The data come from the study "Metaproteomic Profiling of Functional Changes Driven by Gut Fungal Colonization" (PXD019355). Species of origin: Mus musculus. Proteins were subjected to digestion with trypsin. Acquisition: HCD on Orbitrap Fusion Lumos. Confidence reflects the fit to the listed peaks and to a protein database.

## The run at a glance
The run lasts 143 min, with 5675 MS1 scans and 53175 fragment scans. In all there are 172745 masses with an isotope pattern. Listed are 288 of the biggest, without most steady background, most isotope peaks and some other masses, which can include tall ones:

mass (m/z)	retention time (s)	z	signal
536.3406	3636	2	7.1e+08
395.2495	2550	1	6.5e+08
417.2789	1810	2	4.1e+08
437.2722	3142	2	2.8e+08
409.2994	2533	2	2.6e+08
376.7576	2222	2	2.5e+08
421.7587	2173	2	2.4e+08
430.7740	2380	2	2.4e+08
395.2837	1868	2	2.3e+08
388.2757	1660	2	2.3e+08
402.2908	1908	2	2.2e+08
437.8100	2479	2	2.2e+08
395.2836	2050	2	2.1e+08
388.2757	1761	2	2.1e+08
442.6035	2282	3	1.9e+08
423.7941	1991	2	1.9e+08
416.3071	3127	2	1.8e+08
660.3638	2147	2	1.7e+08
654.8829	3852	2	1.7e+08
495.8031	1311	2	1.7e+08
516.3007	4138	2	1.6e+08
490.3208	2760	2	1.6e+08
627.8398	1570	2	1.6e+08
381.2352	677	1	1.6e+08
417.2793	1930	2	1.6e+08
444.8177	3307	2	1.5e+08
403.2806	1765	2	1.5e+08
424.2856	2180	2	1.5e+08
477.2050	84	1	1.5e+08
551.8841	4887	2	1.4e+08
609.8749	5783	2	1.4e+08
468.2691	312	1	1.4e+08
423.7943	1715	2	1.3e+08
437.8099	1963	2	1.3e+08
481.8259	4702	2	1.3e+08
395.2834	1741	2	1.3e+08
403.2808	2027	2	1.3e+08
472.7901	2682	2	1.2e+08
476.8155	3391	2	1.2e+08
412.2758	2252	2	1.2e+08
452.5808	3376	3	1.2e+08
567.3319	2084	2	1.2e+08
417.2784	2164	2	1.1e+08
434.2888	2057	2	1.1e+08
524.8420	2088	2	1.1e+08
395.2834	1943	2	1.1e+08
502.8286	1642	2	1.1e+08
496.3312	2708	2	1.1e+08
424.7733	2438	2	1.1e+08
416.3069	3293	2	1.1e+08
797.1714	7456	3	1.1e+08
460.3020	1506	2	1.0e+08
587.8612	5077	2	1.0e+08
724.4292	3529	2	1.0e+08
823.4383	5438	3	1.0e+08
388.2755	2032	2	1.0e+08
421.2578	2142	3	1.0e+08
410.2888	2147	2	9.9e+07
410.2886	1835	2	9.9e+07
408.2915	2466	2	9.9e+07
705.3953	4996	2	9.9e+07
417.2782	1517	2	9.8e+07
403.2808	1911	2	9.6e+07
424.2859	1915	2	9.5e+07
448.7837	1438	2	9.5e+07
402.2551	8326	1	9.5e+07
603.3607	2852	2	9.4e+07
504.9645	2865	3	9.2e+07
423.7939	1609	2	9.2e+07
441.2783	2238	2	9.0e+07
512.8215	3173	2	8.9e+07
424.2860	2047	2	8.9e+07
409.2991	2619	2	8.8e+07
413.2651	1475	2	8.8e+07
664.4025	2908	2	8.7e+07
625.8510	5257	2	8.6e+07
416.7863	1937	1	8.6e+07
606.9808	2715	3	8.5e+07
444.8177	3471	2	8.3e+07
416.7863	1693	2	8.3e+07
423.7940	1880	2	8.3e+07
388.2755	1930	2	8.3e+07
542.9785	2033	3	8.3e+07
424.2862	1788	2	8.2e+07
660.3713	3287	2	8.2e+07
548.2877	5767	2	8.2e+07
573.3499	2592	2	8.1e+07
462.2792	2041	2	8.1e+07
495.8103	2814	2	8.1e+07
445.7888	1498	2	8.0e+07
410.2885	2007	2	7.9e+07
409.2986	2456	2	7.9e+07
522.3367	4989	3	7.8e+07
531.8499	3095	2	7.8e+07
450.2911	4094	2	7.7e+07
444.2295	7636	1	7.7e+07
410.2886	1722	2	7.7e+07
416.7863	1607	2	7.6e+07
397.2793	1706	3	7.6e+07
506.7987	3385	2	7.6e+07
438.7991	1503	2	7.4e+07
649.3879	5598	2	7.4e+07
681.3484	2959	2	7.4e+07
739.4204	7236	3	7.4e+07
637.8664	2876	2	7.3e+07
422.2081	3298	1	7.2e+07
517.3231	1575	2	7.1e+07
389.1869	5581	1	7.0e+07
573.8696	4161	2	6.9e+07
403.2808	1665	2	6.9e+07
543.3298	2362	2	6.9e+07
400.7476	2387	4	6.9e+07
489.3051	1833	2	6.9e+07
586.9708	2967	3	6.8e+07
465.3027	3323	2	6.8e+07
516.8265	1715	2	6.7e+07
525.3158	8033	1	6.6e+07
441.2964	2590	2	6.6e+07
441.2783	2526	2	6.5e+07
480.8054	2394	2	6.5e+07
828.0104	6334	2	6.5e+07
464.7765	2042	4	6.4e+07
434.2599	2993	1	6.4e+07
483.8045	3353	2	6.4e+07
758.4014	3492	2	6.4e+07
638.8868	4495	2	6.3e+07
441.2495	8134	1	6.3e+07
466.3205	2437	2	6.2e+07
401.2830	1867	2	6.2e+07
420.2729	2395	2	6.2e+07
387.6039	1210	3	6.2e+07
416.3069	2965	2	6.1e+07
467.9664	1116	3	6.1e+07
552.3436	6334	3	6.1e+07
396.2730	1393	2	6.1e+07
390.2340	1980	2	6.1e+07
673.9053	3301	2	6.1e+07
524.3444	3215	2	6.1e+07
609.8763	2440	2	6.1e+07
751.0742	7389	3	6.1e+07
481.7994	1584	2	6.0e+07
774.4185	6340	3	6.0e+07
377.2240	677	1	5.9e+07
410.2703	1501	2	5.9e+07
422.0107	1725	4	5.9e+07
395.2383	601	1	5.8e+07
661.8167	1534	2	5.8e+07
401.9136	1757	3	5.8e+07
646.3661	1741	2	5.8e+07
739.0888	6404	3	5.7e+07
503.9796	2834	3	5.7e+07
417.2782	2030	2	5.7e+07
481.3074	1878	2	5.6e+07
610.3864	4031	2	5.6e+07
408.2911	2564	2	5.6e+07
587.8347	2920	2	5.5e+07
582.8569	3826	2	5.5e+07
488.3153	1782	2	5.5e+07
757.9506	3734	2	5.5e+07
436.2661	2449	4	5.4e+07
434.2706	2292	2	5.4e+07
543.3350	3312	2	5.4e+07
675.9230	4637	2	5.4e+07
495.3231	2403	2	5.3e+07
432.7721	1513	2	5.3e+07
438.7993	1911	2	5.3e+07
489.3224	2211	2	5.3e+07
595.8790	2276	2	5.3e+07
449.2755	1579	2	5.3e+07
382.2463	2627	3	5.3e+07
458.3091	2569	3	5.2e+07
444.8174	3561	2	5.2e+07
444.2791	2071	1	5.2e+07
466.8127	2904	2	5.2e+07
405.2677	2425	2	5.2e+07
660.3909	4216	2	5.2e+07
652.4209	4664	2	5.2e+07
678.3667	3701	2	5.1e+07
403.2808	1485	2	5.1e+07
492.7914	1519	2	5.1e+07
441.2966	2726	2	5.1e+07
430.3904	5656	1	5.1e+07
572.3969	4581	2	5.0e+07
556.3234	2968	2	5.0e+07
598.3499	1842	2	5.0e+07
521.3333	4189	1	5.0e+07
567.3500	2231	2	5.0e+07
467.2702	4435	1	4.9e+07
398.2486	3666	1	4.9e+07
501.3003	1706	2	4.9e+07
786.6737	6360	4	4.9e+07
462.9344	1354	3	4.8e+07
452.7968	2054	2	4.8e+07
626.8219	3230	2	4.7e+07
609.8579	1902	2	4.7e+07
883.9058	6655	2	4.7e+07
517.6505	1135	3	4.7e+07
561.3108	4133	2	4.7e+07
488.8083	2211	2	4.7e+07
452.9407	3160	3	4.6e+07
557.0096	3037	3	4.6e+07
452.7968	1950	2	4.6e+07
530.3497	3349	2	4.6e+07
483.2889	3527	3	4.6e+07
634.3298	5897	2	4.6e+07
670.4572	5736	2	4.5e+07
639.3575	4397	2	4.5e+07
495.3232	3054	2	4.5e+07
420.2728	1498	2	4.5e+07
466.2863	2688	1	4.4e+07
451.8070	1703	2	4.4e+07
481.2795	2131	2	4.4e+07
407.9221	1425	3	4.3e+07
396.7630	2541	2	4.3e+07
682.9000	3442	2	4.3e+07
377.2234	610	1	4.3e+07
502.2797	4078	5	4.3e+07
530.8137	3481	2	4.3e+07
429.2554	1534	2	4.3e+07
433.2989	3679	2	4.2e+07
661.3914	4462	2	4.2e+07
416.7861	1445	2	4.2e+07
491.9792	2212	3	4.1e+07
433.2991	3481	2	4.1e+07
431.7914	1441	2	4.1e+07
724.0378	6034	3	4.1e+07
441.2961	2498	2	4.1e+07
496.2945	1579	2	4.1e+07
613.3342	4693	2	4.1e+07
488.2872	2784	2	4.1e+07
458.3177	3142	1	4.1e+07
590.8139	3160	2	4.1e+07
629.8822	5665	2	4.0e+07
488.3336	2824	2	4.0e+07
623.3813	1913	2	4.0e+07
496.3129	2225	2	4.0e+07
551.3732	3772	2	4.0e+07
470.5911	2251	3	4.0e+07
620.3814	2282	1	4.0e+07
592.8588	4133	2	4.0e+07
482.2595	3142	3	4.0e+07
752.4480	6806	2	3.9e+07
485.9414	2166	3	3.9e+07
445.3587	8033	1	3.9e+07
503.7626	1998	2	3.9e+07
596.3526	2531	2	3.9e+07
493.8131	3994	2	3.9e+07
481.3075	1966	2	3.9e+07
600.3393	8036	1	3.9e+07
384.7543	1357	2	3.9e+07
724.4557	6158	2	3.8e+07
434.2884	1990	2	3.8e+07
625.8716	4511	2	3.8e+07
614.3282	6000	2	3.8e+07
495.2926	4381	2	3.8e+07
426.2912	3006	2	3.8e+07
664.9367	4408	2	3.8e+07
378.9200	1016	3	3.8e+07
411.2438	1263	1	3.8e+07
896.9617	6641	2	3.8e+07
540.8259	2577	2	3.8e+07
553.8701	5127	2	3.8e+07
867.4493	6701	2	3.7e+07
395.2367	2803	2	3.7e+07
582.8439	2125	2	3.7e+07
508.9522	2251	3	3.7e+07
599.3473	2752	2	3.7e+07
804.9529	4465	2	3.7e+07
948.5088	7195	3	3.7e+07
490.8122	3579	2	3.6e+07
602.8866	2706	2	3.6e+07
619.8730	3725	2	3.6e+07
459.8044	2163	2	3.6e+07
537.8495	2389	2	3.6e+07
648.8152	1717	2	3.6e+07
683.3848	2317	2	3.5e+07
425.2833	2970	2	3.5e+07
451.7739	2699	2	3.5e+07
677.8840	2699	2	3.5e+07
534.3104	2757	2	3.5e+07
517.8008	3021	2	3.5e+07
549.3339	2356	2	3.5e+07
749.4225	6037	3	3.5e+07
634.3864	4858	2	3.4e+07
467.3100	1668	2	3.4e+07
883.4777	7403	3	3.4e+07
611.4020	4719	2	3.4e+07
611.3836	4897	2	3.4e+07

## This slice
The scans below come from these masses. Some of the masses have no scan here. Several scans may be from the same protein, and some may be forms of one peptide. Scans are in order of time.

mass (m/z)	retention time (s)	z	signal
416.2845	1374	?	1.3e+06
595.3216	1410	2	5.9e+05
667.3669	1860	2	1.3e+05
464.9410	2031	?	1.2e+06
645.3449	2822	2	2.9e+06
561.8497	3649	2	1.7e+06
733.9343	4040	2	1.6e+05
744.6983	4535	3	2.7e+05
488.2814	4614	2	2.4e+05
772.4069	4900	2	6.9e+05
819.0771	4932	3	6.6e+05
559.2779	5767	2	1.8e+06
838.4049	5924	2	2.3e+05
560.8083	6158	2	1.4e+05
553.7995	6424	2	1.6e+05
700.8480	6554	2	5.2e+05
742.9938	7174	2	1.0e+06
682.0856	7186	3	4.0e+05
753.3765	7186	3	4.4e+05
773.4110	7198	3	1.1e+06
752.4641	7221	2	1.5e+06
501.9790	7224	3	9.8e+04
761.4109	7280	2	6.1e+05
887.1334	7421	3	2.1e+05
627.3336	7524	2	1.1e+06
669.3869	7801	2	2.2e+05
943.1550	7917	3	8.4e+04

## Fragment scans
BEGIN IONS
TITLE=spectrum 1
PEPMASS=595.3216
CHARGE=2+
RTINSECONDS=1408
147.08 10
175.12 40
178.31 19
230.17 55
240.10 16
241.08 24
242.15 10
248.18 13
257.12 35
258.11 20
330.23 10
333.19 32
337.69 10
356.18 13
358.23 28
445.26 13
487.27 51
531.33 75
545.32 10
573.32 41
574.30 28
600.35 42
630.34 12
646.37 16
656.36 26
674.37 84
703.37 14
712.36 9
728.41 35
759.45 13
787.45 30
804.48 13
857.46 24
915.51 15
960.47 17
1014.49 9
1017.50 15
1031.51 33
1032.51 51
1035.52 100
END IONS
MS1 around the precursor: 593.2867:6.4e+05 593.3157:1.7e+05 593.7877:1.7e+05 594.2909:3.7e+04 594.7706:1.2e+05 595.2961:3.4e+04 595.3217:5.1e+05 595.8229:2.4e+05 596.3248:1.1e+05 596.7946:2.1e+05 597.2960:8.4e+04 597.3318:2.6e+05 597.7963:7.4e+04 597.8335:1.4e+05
Candidates, best first:
  [+229.1629]-GAELQESAR	confident
From: Apolipoprotein A-I (Apoa1, Q00623)
Matched peaks:
175.12	y1
230.17	whole tag
330.23	a2
333.19	y3
358.23	b2
487.27	b3
600.35	b4
703.37	y6
728.41	b5
857.46	b6

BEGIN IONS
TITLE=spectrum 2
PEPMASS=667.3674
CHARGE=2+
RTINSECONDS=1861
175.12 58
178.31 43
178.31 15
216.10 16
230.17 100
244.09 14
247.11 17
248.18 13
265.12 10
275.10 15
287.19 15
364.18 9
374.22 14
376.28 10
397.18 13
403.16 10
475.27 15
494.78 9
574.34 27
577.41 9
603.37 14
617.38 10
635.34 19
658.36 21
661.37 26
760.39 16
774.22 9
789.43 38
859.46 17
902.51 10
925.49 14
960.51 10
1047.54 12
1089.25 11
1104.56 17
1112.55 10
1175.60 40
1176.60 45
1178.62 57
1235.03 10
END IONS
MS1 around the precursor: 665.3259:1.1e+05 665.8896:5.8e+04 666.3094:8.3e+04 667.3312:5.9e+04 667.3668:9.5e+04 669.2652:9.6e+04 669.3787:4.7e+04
Candidates, best first:
  [+229.1629]-GSTVSQLQER	confident
From: Apolipoprotein A-I (Apoa1, Q00623)
Matched peaks:
175.12	y1
230.17	whole tag
287.19	b1
374.22	b2
475.27	b3
574.34	b4
658.36	precursor-H2O²⁺
661.37	b5
760.39	y6
789.43	b6
859.46	y7
902.51	b7
960.51	y8
1047.54	y9

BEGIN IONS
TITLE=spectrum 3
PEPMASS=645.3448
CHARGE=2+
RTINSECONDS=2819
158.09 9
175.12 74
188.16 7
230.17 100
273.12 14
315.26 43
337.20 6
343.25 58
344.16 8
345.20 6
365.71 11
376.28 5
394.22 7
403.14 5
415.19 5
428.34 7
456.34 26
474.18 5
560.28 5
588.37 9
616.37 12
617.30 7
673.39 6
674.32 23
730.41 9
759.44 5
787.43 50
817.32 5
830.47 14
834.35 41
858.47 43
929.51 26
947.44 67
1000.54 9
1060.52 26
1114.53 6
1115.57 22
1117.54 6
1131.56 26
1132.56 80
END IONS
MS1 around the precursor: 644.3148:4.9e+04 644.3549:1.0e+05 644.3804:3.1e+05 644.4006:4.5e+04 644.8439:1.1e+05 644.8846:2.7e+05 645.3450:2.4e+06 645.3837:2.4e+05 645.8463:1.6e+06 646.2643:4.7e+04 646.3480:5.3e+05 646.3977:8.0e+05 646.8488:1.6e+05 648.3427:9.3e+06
Candidates, best first:
  [+229.1629]-LLC[+57.0215]GGGAAADR	confident
From: Aldehyde dehydrogenase, mitochondrial (Aldh2, P47738)
Matched peaks:
158.09	y1-NH3
175.12	y1
230.17	whole tag
273.12	y2-NH3
315.26	a1
343.25	b1
344.16	y3-NH3
415.19	y4-NH3
428.34	a2
456.34	b2
560.28	y6
588.37	a3
616.37	b3
617.30	y7
673.39	b4
674.32	y8
730.41	b5
759.44	a6
787.43	b6
817.32	y9-NH3
830.47	a7
834.35	y9
858.47	b7
929.51	b8
947.44	y10
1000.54	b9
1115.57	b10

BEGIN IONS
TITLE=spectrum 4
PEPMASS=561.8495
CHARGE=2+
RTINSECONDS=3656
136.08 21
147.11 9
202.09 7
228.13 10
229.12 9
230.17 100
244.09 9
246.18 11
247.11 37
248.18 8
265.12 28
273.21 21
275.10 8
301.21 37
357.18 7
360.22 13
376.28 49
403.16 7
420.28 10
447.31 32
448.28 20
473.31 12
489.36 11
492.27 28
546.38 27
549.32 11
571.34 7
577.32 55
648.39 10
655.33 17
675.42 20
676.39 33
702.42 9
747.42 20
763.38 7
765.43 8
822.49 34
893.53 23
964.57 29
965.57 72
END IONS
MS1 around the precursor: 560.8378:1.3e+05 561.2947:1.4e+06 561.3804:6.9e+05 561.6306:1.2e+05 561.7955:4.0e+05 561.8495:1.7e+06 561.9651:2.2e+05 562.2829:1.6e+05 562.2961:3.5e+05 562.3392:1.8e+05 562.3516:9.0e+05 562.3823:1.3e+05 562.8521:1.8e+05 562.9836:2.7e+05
Candidates, best first: no reliable match

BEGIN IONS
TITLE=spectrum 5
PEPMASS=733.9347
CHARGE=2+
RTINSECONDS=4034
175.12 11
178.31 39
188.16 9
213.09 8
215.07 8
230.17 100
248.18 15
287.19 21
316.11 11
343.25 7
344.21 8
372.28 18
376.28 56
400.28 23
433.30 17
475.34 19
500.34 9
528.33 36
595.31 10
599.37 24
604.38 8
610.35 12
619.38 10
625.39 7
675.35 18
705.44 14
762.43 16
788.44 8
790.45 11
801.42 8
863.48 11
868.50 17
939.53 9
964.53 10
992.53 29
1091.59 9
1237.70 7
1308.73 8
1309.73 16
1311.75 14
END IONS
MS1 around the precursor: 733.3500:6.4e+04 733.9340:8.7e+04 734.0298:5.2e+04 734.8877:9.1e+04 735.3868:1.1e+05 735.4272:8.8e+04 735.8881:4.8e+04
Candidates, best first:
  [+229.1629]-GLQAYTEVK[+229.1629]	confident
From: Aldehyde dehydrogenase, mitochondrial (Aldh2, P47738)
Matched peaks:
230.17	whole tag
287.19	b1
344.21	y4-H2O²⁺
372.28	a2
376.28	y1
400.28	b2
475.34	y2
500.34	a3
528.33	b3
599.37	b4
604.38	y3
705.44	y4
762.43	b5
863.48	b6
868.50	y5
939.53	y6
964.53	a7
992.53	b7
1091.59	b8

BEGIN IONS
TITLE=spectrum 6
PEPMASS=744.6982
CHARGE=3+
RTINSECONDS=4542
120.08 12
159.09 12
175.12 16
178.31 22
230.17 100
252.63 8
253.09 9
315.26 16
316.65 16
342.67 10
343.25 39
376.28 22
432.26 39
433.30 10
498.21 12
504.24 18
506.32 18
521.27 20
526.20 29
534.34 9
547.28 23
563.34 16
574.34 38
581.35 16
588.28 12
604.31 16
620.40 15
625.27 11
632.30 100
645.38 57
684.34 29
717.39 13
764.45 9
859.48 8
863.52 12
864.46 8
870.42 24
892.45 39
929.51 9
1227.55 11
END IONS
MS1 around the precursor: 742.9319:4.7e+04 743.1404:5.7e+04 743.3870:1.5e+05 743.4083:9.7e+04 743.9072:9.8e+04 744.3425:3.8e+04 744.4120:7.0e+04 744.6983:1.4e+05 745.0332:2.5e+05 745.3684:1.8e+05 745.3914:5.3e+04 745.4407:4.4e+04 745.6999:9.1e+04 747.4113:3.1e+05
Candidates, best first:
  [+229.1629]-C[+57.0215]NQIFINNEWHDAVSR	confident
From: Aldehyde dehydrogenase, mitochondrial (Aldh2, P47738)
Matched peaks:
120.08	imm F
159.09	imm W
175.12	y1
230.17	whole tag
342.67	y6²⁺
432.26	y4
504.24	b2
547.28	y5
604.31	a3
632.30	b3
684.34	y6
864.46	a5
870.42	y7
892.45	b5
1227.55	y10

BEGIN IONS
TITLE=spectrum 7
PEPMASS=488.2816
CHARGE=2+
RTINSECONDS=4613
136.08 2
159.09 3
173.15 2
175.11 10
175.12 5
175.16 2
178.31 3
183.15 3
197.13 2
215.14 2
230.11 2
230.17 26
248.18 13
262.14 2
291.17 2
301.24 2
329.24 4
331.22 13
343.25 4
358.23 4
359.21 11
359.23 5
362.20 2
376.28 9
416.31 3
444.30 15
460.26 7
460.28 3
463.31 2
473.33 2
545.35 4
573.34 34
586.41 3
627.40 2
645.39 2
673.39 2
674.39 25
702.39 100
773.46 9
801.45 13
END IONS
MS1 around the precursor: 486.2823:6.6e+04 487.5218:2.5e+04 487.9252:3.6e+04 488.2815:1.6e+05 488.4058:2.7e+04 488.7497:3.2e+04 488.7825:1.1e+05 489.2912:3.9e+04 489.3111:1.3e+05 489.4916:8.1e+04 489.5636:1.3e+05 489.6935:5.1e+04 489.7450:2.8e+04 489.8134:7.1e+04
Candidates, best first:
  [+229.1629]-TIEEVVG	probable
From: Aldehyde dehydrogenase, mitochondrial (Aldh2, P47738)
Matched peaks:
175.11	y2
230.17	whole tag
331.22	b1
416.31	a2
444.30	b2
545.35	a3
573.34	b3
674.39	a4
702.39	b4
773.46	a5
801.45	b5

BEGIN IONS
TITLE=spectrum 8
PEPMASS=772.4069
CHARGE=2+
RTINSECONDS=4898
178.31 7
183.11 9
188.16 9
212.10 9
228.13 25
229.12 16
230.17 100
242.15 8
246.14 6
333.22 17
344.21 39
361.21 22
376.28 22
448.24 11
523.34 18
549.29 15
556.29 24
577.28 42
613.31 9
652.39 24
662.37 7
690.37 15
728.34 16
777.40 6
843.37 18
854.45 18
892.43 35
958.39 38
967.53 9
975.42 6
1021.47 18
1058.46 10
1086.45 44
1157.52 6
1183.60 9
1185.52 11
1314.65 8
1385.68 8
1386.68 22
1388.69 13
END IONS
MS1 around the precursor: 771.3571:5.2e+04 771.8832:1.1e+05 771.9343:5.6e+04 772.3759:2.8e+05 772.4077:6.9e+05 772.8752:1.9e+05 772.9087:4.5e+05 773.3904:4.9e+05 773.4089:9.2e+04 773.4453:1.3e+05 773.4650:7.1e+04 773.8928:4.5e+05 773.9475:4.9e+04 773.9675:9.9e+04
Candidates, best first:
  [+229.1629]-ALSEM[+15.9949]DEFK[+229.1629]	confident
From: Dynein axonemal heavy chain 17 (Dnah17, Q69Z23)
Matched peaks:
230.17	whole tag
376.28	y1
523.34	y2
652.39	y3
777.40	b5
892.43	b6
1021.47	b7

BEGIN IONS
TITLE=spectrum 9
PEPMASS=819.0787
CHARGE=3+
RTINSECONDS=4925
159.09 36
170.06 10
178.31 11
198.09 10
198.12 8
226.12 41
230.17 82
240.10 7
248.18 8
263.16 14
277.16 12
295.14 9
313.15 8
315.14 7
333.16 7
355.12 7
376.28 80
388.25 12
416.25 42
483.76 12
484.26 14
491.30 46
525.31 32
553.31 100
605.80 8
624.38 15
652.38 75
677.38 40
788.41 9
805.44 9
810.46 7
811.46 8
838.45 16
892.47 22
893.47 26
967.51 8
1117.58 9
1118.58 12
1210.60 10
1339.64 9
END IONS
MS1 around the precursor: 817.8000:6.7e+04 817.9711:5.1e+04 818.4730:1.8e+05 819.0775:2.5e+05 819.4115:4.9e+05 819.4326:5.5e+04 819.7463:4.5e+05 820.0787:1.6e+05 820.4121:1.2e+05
Candidates, best first:
  [+229.1629]-WHVWQQDEPQSQWDK[+229.1629]	confident
From: Apolipoprotein A-I (Apoa1, Q00623)
Matched peaks:
159.09	imm W
198.12	PQ-CO internal
226.12	PQ internal
230.17	whole tag
277.16	b2²⁺
295.14	PQS-H2O internal
313.15	PQS internal
315.14	WQ internal
376.28	y1
388.25	a1
416.25	b1
483.76	b5²⁺
484.26	b5²⁺+i
491.30	y2
525.31	a2
553.31	b2
624.38	a3
652.38	b3
677.38	y3
788.41	y4-NH3
805.44	y4
810.46	a4
838.45	b4
892.47	y5
1117.58	y7
1118.58	y7+i

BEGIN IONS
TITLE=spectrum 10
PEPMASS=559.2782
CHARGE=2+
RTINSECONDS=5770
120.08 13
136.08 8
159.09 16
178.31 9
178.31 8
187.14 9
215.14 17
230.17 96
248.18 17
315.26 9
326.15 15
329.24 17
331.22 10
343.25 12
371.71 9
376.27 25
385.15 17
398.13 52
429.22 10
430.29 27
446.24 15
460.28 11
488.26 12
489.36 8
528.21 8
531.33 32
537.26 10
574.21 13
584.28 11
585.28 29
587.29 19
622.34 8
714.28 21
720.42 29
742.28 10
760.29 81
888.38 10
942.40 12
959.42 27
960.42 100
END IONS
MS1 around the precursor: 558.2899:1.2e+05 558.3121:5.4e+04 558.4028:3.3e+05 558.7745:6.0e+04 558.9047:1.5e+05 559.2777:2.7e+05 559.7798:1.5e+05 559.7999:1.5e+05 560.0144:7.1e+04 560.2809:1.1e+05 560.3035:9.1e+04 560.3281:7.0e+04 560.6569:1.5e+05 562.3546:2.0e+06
Candidates, best first: unassigned

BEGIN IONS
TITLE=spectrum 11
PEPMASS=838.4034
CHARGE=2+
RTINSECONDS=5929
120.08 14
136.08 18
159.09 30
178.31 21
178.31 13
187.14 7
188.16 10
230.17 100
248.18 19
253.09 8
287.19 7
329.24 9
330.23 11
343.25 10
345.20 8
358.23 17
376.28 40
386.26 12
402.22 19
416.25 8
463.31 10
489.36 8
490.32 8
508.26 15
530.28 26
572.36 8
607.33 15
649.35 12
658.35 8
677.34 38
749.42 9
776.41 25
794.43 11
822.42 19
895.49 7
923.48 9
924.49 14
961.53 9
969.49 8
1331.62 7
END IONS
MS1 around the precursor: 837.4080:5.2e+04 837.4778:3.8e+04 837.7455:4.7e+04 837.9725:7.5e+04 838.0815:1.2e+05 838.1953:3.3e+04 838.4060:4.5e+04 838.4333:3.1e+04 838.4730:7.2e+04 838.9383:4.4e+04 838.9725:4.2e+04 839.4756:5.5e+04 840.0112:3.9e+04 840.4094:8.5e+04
Candidates, best first:
  [+229.1629]-DYVSQFESSSLGQ	likely
From: Apolipoprotein A-I (Apoa1, Q00623), if the peptide is right
Matched peaks:
120.08	imm F
136.08	imm Y
230.17	whole tag
345.20	b1
508.26	b2
607.33	b3
794.43	a5
822.42	b5
969.49	b6
1331.62	y12

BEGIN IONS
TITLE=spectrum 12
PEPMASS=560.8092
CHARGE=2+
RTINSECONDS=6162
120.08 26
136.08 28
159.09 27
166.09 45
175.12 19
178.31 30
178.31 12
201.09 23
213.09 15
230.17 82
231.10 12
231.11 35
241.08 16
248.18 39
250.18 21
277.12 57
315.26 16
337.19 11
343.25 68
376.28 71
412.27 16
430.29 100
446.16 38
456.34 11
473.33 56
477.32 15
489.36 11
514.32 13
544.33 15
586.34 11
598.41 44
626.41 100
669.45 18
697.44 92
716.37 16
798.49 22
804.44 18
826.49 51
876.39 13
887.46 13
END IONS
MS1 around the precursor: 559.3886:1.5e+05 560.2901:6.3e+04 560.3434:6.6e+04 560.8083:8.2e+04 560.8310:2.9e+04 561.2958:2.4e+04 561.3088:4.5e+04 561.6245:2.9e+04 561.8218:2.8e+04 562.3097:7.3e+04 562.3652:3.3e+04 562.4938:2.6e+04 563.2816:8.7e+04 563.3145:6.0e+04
Candidates, best first:
  [+229.1629]-LSPVAEEF	confident
From: Apolipoprotein A-I (Apoa1, Q00623)
Matched peaks:
120.08	imm F
166.09	y1
201.09	AE internal
230.17	whole tag
277.12	y2-H2O
315.26	a1
343.25	b1
412.27	b2-H2O
430.29	b2
598.41	a4
626.41	b4
669.45	a5
697.44	b5
798.49	a6
826.49	b6

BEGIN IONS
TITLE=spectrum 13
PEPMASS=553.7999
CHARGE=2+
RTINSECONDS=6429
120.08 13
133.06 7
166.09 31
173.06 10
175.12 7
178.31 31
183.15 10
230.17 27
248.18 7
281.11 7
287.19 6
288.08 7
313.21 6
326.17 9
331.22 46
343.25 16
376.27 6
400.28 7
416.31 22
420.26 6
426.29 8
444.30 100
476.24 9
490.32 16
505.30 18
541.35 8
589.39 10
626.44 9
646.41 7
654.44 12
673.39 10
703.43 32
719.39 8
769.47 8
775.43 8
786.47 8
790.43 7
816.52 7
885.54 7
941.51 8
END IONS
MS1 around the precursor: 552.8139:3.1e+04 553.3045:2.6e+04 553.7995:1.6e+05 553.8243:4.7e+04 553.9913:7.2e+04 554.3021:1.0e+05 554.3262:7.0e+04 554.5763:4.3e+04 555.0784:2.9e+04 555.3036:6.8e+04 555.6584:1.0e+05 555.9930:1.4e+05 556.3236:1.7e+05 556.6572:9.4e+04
Candidates, best first:
  [+229.1629]-TIPIDGDF	confident
From: Aldehyde dehydrogenase, mitochondrial (Aldh2, P47738)
Matched peaks:
120.08	imm F
166.09	y1
173.06	DG internal
230.17	whole tag
281.11	y2
288.08	DGD internal
326.17	PID internal
331.22	b1
416.31	a2
426.29	b2-H2O
444.30	b2
541.35	b3
626.44	a4
654.44	b4
769.47	b5
941.51	b7

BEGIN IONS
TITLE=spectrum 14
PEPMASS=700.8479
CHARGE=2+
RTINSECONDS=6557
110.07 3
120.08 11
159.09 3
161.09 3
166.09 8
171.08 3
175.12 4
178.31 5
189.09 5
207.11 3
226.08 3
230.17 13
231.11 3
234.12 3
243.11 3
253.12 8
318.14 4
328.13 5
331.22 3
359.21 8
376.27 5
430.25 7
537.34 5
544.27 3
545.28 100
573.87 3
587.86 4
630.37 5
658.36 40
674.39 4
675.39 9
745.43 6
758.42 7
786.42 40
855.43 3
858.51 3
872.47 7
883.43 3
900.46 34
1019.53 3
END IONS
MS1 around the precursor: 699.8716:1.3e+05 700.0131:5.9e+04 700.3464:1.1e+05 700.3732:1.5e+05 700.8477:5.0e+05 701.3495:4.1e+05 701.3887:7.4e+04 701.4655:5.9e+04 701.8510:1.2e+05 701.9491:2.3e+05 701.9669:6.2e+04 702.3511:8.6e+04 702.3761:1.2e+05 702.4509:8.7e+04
Candidates, best first:
  [+229.1629]-EADIQNFTSF	confident
From: Enoyl-CoA delta isomerase 1, mitochondrial (Eci1, P42125)
Matched peaks:
120.08	imm F
161.09	TS-CO internal
166.09	y1
171.08	TS-H2O internal
189.09	TS internal
230.17	whole tag
243.11	QN internal
253.12	y2
331.22	a1
359.21	b1
430.25	b2
545.28	b3
630.37	a4
658.36	b4
758.42	a5
786.42	b5
872.47	a6
883.43	b6-NH3
900.46	b6

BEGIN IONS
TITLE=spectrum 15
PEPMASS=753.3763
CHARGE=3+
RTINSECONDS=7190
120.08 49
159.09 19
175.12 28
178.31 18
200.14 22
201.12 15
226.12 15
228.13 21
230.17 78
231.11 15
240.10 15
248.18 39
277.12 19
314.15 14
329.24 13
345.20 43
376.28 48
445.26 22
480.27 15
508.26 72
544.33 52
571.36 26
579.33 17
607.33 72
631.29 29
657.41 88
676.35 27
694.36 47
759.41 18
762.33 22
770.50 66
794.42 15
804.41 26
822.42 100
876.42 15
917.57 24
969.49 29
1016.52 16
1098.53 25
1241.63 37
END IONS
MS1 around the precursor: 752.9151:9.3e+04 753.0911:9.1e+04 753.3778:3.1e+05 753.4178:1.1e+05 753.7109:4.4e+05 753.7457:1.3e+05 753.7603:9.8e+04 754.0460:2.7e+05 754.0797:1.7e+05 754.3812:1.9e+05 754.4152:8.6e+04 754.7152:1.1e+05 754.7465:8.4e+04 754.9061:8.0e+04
Candidates, best first:
  [+229.1629]-DYVSQFESSSLGQQLNLN	probable
From: Apolipoprotein A-I (Apoa1, Q00623)
Matched peaks:
120.08	imm F
228.13	y2-H2O
230.17	whole tag
314.15	GQQ internal
345.20	b1
480.27	a2
508.26	b2
579.33	a3
607.33	b3
676.35	b4-H2O
694.36	b4
794.42	a5
804.41	b5-H2O
822.42	b5
969.49	b6
1098.53	b7

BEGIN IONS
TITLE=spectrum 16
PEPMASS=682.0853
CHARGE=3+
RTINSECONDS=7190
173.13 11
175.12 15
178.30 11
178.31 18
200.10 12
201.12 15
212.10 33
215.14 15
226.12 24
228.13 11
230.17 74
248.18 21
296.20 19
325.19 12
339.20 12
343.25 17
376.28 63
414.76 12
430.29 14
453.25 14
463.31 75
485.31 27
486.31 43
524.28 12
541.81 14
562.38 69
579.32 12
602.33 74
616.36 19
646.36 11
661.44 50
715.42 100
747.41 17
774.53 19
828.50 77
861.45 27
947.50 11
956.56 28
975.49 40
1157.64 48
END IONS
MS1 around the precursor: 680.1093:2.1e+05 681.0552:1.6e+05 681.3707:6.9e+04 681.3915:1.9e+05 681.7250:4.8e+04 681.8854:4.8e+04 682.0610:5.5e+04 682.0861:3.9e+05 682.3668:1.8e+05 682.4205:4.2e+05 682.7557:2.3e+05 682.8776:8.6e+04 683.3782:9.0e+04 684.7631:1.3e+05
Candidates, best first:
  [+229.1629]-LSGDLLQSGGLLVVSK[+229.1629]	confident
From: Prostamide/prostaglandin F synthase (Prxl2b, Q9DB60)
Matched peaks:
228.13	GGL internal
230.17	whole tag
343.25	b1
376.28	y1
430.29	b2
463.31	y2
562.38	y3
602.33	b4
661.44	y4
715.42	b5
774.53	y5
828.50	b6
956.56	b7
1157.64	b10

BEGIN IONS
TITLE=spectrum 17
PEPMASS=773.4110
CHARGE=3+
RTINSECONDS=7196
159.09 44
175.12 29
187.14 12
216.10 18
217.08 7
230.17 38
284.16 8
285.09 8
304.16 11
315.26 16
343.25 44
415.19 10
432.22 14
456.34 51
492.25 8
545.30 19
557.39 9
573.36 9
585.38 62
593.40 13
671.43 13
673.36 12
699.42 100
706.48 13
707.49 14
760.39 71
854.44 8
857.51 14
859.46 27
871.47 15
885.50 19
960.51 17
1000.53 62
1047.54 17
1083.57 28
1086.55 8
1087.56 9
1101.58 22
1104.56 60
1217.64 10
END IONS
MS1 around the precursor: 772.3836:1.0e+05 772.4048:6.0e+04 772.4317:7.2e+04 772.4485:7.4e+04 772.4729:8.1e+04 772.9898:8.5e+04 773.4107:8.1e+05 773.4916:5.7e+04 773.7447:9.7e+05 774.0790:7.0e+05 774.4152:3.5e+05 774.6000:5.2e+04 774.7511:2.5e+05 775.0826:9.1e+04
Compared with scan 2, the neutral mass is about 984.49 Da heavier. Shared peaks include scan 2's y1, y6, y7, y8 and y9.
Candidates, best first:
  [+229.1629]-LLENWDTLGSTVSQLQER	confident
From: Apolipoprotein A-I (Apoa1, Q00623)
Matched peaks:
159.09	imm W
175.12	y1
216.10	SQ internal
217.08	DT internal
230.17	whole tag
304.16	y2
315.26	a1
343.25	b1
415.19	y3-NH3
432.22	y3
456.34	b2
545.30	y4
557.39	a3
585.38	b3
671.43	a4
673.36	y5
699.42	b4
760.39	y6
857.51	a5
859.46	y7
885.50	b5
960.51	y8
1000.53	b6
1047.54	y9
1083.57	b7-H2O
1086.55	y10-H2O
1087.56	y10-H2O+i
1101.58	b7
1104.56	y10
1217.64	y11

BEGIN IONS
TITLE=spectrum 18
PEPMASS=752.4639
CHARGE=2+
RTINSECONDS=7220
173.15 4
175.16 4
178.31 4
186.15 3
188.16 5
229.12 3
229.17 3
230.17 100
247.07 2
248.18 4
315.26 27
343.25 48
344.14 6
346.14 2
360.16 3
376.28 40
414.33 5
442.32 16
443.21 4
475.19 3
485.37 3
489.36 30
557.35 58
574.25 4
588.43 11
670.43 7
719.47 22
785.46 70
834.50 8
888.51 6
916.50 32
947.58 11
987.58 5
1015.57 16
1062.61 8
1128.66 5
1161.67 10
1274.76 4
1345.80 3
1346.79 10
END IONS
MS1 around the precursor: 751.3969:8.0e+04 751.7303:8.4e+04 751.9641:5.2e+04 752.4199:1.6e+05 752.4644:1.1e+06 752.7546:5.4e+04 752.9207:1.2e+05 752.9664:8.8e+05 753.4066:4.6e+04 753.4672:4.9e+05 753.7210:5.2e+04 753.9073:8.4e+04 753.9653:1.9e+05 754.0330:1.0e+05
Candidates, best first:
  [+229.1629]-LVDLDMVLK[+229.1629]	confident
From: Aldehyde dehydrogenase, mitochondrial (Aldh2, P47738)
Matched peaks:
229.12	DL internal
230.17	whole tag
247.07	DM internal
315.26	a1
343.25	b1
344.14	DLD internal
346.14	DMV internal
360.16	LDM internal
376.28	y1
414.33	a2
442.32	b2
443.21	VDLD internal
475.19	DLDM internal
489.36	y2
557.35	b3
588.43	y3
670.43	b4
719.47	y4
785.46	b5
834.50	y5
888.51	a6
916.50	b6
947.58	y6
987.58	a7
1015.57	b7
1062.61	y7
1128.66	b8
1161.67	y8

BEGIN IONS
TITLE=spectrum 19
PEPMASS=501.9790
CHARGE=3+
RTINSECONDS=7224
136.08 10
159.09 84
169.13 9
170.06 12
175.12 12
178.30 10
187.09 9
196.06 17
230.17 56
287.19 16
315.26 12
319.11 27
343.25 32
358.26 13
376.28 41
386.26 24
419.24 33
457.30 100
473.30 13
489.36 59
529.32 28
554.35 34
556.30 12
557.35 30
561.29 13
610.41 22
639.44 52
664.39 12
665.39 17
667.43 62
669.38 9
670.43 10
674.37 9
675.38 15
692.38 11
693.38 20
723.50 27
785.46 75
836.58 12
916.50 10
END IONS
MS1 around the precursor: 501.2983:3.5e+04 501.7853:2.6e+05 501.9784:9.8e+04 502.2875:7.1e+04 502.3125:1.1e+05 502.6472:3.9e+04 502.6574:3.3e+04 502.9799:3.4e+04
Same neutral mass as scan 18, at another charge and at about the same time. Shared peaks include that scan's b1, b3, b4, b5, b6, y1 and y2.
Candidates, best first:
  [+229.1629]-LVDLDMVLK[+229.1629]	confident
From: Aldehyde dehydrogenase, mitochondrial (Aldh2, P47738)
Matched peaks:
230.17	whole tag
315.26	a1
343.25	b1
358.26	y1-H2O
376.28	y1
489.36	y2
557.35	b3
670.43	b4
785.46	b5
916.50	b6

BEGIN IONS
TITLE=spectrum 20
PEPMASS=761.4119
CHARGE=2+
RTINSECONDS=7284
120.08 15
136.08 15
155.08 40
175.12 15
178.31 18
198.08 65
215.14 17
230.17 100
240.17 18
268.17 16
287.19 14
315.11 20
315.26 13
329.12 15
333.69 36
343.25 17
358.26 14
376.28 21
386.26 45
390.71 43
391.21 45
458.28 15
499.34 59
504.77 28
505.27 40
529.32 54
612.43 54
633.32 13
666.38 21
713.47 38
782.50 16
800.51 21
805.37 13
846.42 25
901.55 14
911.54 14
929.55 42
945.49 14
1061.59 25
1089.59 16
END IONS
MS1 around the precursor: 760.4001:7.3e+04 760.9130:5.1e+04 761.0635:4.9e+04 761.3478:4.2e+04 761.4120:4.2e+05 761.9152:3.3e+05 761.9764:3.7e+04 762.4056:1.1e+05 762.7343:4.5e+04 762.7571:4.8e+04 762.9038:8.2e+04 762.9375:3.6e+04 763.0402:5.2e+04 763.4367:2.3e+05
Candidates, best first:
  [+229.1629]-GVILTSEC[+57.0215]PGIF	confident
From: Enoyl-CoA delta isomerase 1, mitochondrial (Eci1, P42125)
Matched peaks:
120.08	imm F
230.17	whole tag
268.17	PGI internal
287.19	b1
315.11	C[+57.0215]PG internal
358.26	a2
386.26	b2
499.34	b3
612.43	b4
713.47	b5
782.50	b6-H2O
800.51	b6
901.55	a7
911.54	b7-H2O
929.55	b7
1061.59	a8
1089.59	b8

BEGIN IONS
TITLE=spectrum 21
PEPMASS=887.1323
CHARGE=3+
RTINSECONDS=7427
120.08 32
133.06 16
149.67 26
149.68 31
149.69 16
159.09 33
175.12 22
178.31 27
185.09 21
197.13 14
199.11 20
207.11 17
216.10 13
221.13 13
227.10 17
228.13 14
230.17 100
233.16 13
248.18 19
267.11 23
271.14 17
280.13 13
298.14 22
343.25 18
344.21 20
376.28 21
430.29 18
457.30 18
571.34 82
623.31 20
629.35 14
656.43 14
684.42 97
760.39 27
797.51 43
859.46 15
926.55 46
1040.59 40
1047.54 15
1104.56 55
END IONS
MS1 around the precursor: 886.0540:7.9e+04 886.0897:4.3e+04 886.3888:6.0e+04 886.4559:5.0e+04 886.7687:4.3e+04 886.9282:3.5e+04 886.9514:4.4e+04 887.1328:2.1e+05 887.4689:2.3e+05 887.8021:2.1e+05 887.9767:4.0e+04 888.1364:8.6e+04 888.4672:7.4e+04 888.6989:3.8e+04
Relative to scan 17, the neutral mass is about 341.16 Da heavier. Recurring here: that scan's y1, y6, y7, y9 and y10. Moved by the same mass: that scan's b1 to 684.42 (b4 here), b2 to 797.51 (b5 here), b3 to 926.55 (b6 here), b4 to 1040.59 (b7 here).
Candidates, best first:
  [+229.1629]-NLNLLENWDTLGSTVSQLQER	confident
From: Apolipoprotein A-I (Apoa1, Q00623)
Matched peaks:
159.09	imm W
175.12	y1
216.10	SQ internal
228.13	LN internal
230.17	whole tag
344.21	b1
457.30	b2
571.34	b3
656.43	a4
684.42	b4
760.39	y6
797.51	b5
859.46	y7
926.55	b6
1040.59	b7
1047.54	y9
1104.56	y10

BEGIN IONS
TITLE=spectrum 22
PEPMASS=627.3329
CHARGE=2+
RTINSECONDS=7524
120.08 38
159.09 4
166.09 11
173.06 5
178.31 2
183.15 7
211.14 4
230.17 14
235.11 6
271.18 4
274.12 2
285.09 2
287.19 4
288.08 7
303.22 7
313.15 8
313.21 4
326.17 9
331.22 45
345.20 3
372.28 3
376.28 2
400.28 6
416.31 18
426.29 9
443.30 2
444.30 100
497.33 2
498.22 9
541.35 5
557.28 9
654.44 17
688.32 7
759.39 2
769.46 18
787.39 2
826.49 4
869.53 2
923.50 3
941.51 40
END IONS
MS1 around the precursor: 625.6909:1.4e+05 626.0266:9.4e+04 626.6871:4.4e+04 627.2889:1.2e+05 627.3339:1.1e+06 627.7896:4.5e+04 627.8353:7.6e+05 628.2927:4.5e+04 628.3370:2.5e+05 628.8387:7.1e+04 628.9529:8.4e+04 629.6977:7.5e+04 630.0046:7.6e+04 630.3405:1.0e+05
Relative to scan 13, this peptide measures about 147.07 Da heavier. Recurring here: that scan's b1, b2, b3, b4, b5, b7 and y1.
Candidates, best first:
  [+229.1629]-TIPIDGDFF	confident
From: Aldehyde dehydrogenase, mitochondrial (Aldh2, P47738)
Matched peaks:
120.08	imm F
166.09	y1
173.06	DG internal
183.15	IP-CO internal
211.14	IP internal
230.17	whole tag
288.08	DGD internal
303.22	a1
313.15	y2
326.17	PID internal
331.22	b1
416.31	a2
426.29	b2-H2O
444.30	b2
498.22	PIDGD internal
541.35	b3
654.44	b4
769.46	b5
826.49	b6
923.50	b7-H2O
941.51	b7

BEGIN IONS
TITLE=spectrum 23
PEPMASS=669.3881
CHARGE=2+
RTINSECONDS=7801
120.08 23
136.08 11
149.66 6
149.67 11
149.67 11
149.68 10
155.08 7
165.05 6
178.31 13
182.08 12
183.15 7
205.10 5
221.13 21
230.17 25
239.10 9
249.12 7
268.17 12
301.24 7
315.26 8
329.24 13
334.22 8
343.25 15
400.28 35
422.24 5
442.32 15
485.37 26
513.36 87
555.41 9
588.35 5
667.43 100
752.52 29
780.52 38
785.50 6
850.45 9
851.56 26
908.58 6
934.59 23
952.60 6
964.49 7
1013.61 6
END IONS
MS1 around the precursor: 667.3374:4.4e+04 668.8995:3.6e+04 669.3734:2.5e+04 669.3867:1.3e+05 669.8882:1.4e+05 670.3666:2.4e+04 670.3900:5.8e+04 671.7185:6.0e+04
Candidates, best first:
  [+229.1629]-LGLPGLATFGY	confident
From: Integrin alpha-3 (Itga3, Q62470)
Matched peaks:
120.08	imm F
136.08	imm Y
155.08	PG internal
182.08	y1
205.10	FG internal
221.13	TF-CO internal
230.17	whole tag
239.10	y2
249.12	TF internal
268.17	GLP internal
315.26	a1
343.25	b1
400.28	b2
485.37	a3
513.36	b3
667.43	b5
752.52	a6
780.52	b6
851.56	b7
934.59	b8-H2O
952.60	b8

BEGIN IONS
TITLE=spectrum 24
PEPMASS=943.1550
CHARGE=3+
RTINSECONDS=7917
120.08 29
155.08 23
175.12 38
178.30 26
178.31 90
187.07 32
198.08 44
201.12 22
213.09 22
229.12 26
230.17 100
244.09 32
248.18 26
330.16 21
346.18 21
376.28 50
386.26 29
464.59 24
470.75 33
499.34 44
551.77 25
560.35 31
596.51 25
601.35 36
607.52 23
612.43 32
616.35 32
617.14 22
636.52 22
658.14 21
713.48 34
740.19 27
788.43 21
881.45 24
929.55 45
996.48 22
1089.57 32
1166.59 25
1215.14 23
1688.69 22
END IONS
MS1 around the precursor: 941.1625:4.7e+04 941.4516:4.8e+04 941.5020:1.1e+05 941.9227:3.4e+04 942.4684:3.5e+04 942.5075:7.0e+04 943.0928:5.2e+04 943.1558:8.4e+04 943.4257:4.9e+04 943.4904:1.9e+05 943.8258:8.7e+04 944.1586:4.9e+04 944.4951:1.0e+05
Relative to scan 20, this peptide measures about 1305.63 Da heavier. Shared peaks include scan 20's b2, b3, b4, b5, b7 and b8.
Candidates, best first:
  [+229.1629]-GVILTSEC[+57.0215]PGIFSAGLDLLEMYGR	probable
From: Enoyl-CoA delta isomerase 1, mitochondrial (Eci1, P42125)
Matched peaks:
120.08	imm F
175.12	y1
230.17	whole tag
386.26	b2
499.34	b3
612.43	b4
713.48	b5
881.45	y7
929.55	b7
996.48	y8
1089.57	b8
1166.59	y10

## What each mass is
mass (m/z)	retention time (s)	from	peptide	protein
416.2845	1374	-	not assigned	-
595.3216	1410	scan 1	[+229.1629]-GAELQESAR	Apoa1
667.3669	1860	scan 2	[+229.1629]-GSTVSQLQER	Apoa1
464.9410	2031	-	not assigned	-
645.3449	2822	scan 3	[+229.1629]-LLC[+57.0215]GGGAAADR	Aldh2
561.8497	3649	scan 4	not assigned	-
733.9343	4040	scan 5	[+229.1629]-GLQAYTEVK[+229.1629]	Aldh2
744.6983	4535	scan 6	[+229.1629]-C[+57.0215]NQIFINNEWHDAVSR	Aldh2
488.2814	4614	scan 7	[+229.1629]-TIEEVVG	Aldh2
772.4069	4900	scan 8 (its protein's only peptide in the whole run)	[+229.1629]-ALSEM[+15.9949]DEFK[+229.1629]	Dnah17 (rests on one peptide)
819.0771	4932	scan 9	[+229.1629]-WHVWQQDEPQSQWDK[+229.1629]	Apoa1
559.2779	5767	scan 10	not assigned	-
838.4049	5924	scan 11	[+229.1629]-DYVSQFESSSLGQ (uncertain)	Apoa1, if the peptide is right
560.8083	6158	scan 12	[+229.1629]-LSPVAEEF	Apoa1
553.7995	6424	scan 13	[+229.1629]-TIPIDGDF	Aldh2
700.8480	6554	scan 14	[+229.1629]-EADIQNFTSF	Eci1
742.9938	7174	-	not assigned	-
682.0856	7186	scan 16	[+229.1629]-LSGDLLQSGGLLVVSK[+229.1629]	Prxl2b
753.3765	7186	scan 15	[+229.1629]-DYVSQFESSSLGQQLNLN	Apoa1
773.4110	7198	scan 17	[+229.1629]-LLENWDTLGSTVSQLQER	Apoa1
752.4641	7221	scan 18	[+229.1629]-LVDLDMVLK[+229.1629]	Aldh2
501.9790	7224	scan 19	[+229.1629]-LVDLDMVLK[+229.1629]	Aldh2
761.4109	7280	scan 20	[+229.1629]-GVILTSEC[+57.0215]PGIF	Eci1
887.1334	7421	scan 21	[+229.1629]-NLNLLENWDTLGSTVSQLQER	Apoa1
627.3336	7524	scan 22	[+229.1629]-TIPIDGDFF	Aldh2
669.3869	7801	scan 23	[+229.1629]-LGLPGLATFGY	Itga3
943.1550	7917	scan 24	[+229.1629]-GVILTSEC[+57.0215]PGIFSAGLDLLEMYGR	Eci1

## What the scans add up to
- Scans 1, 2, 9, 12, 15, 17 and 21: 7 peptides of Apolipoprotein A-I (Apoa1, Q00623). These scans cover residues 19-33, 51-86, 146-154 and 164-171 of its 264 residues. Scan 11 may belong here too.
- Scans 3, 5, 6, 7, 13, 18, 19 and 22: 7 peptides of Aldehyde dehydrogenase, mitochondrial (Aldh2, P47738). These scans cover residues 38-53, 138-146, 162-170, 386-396, 431-437 and 500-508 of its 519 residues.
- Scans 14, 20 and 24: 3 peptides of Enoyl-CoA delta isomerase 1, mitochondrial (Eci1, P42125). These scans cover residues 80-103 and 258-267 of its 289 residues.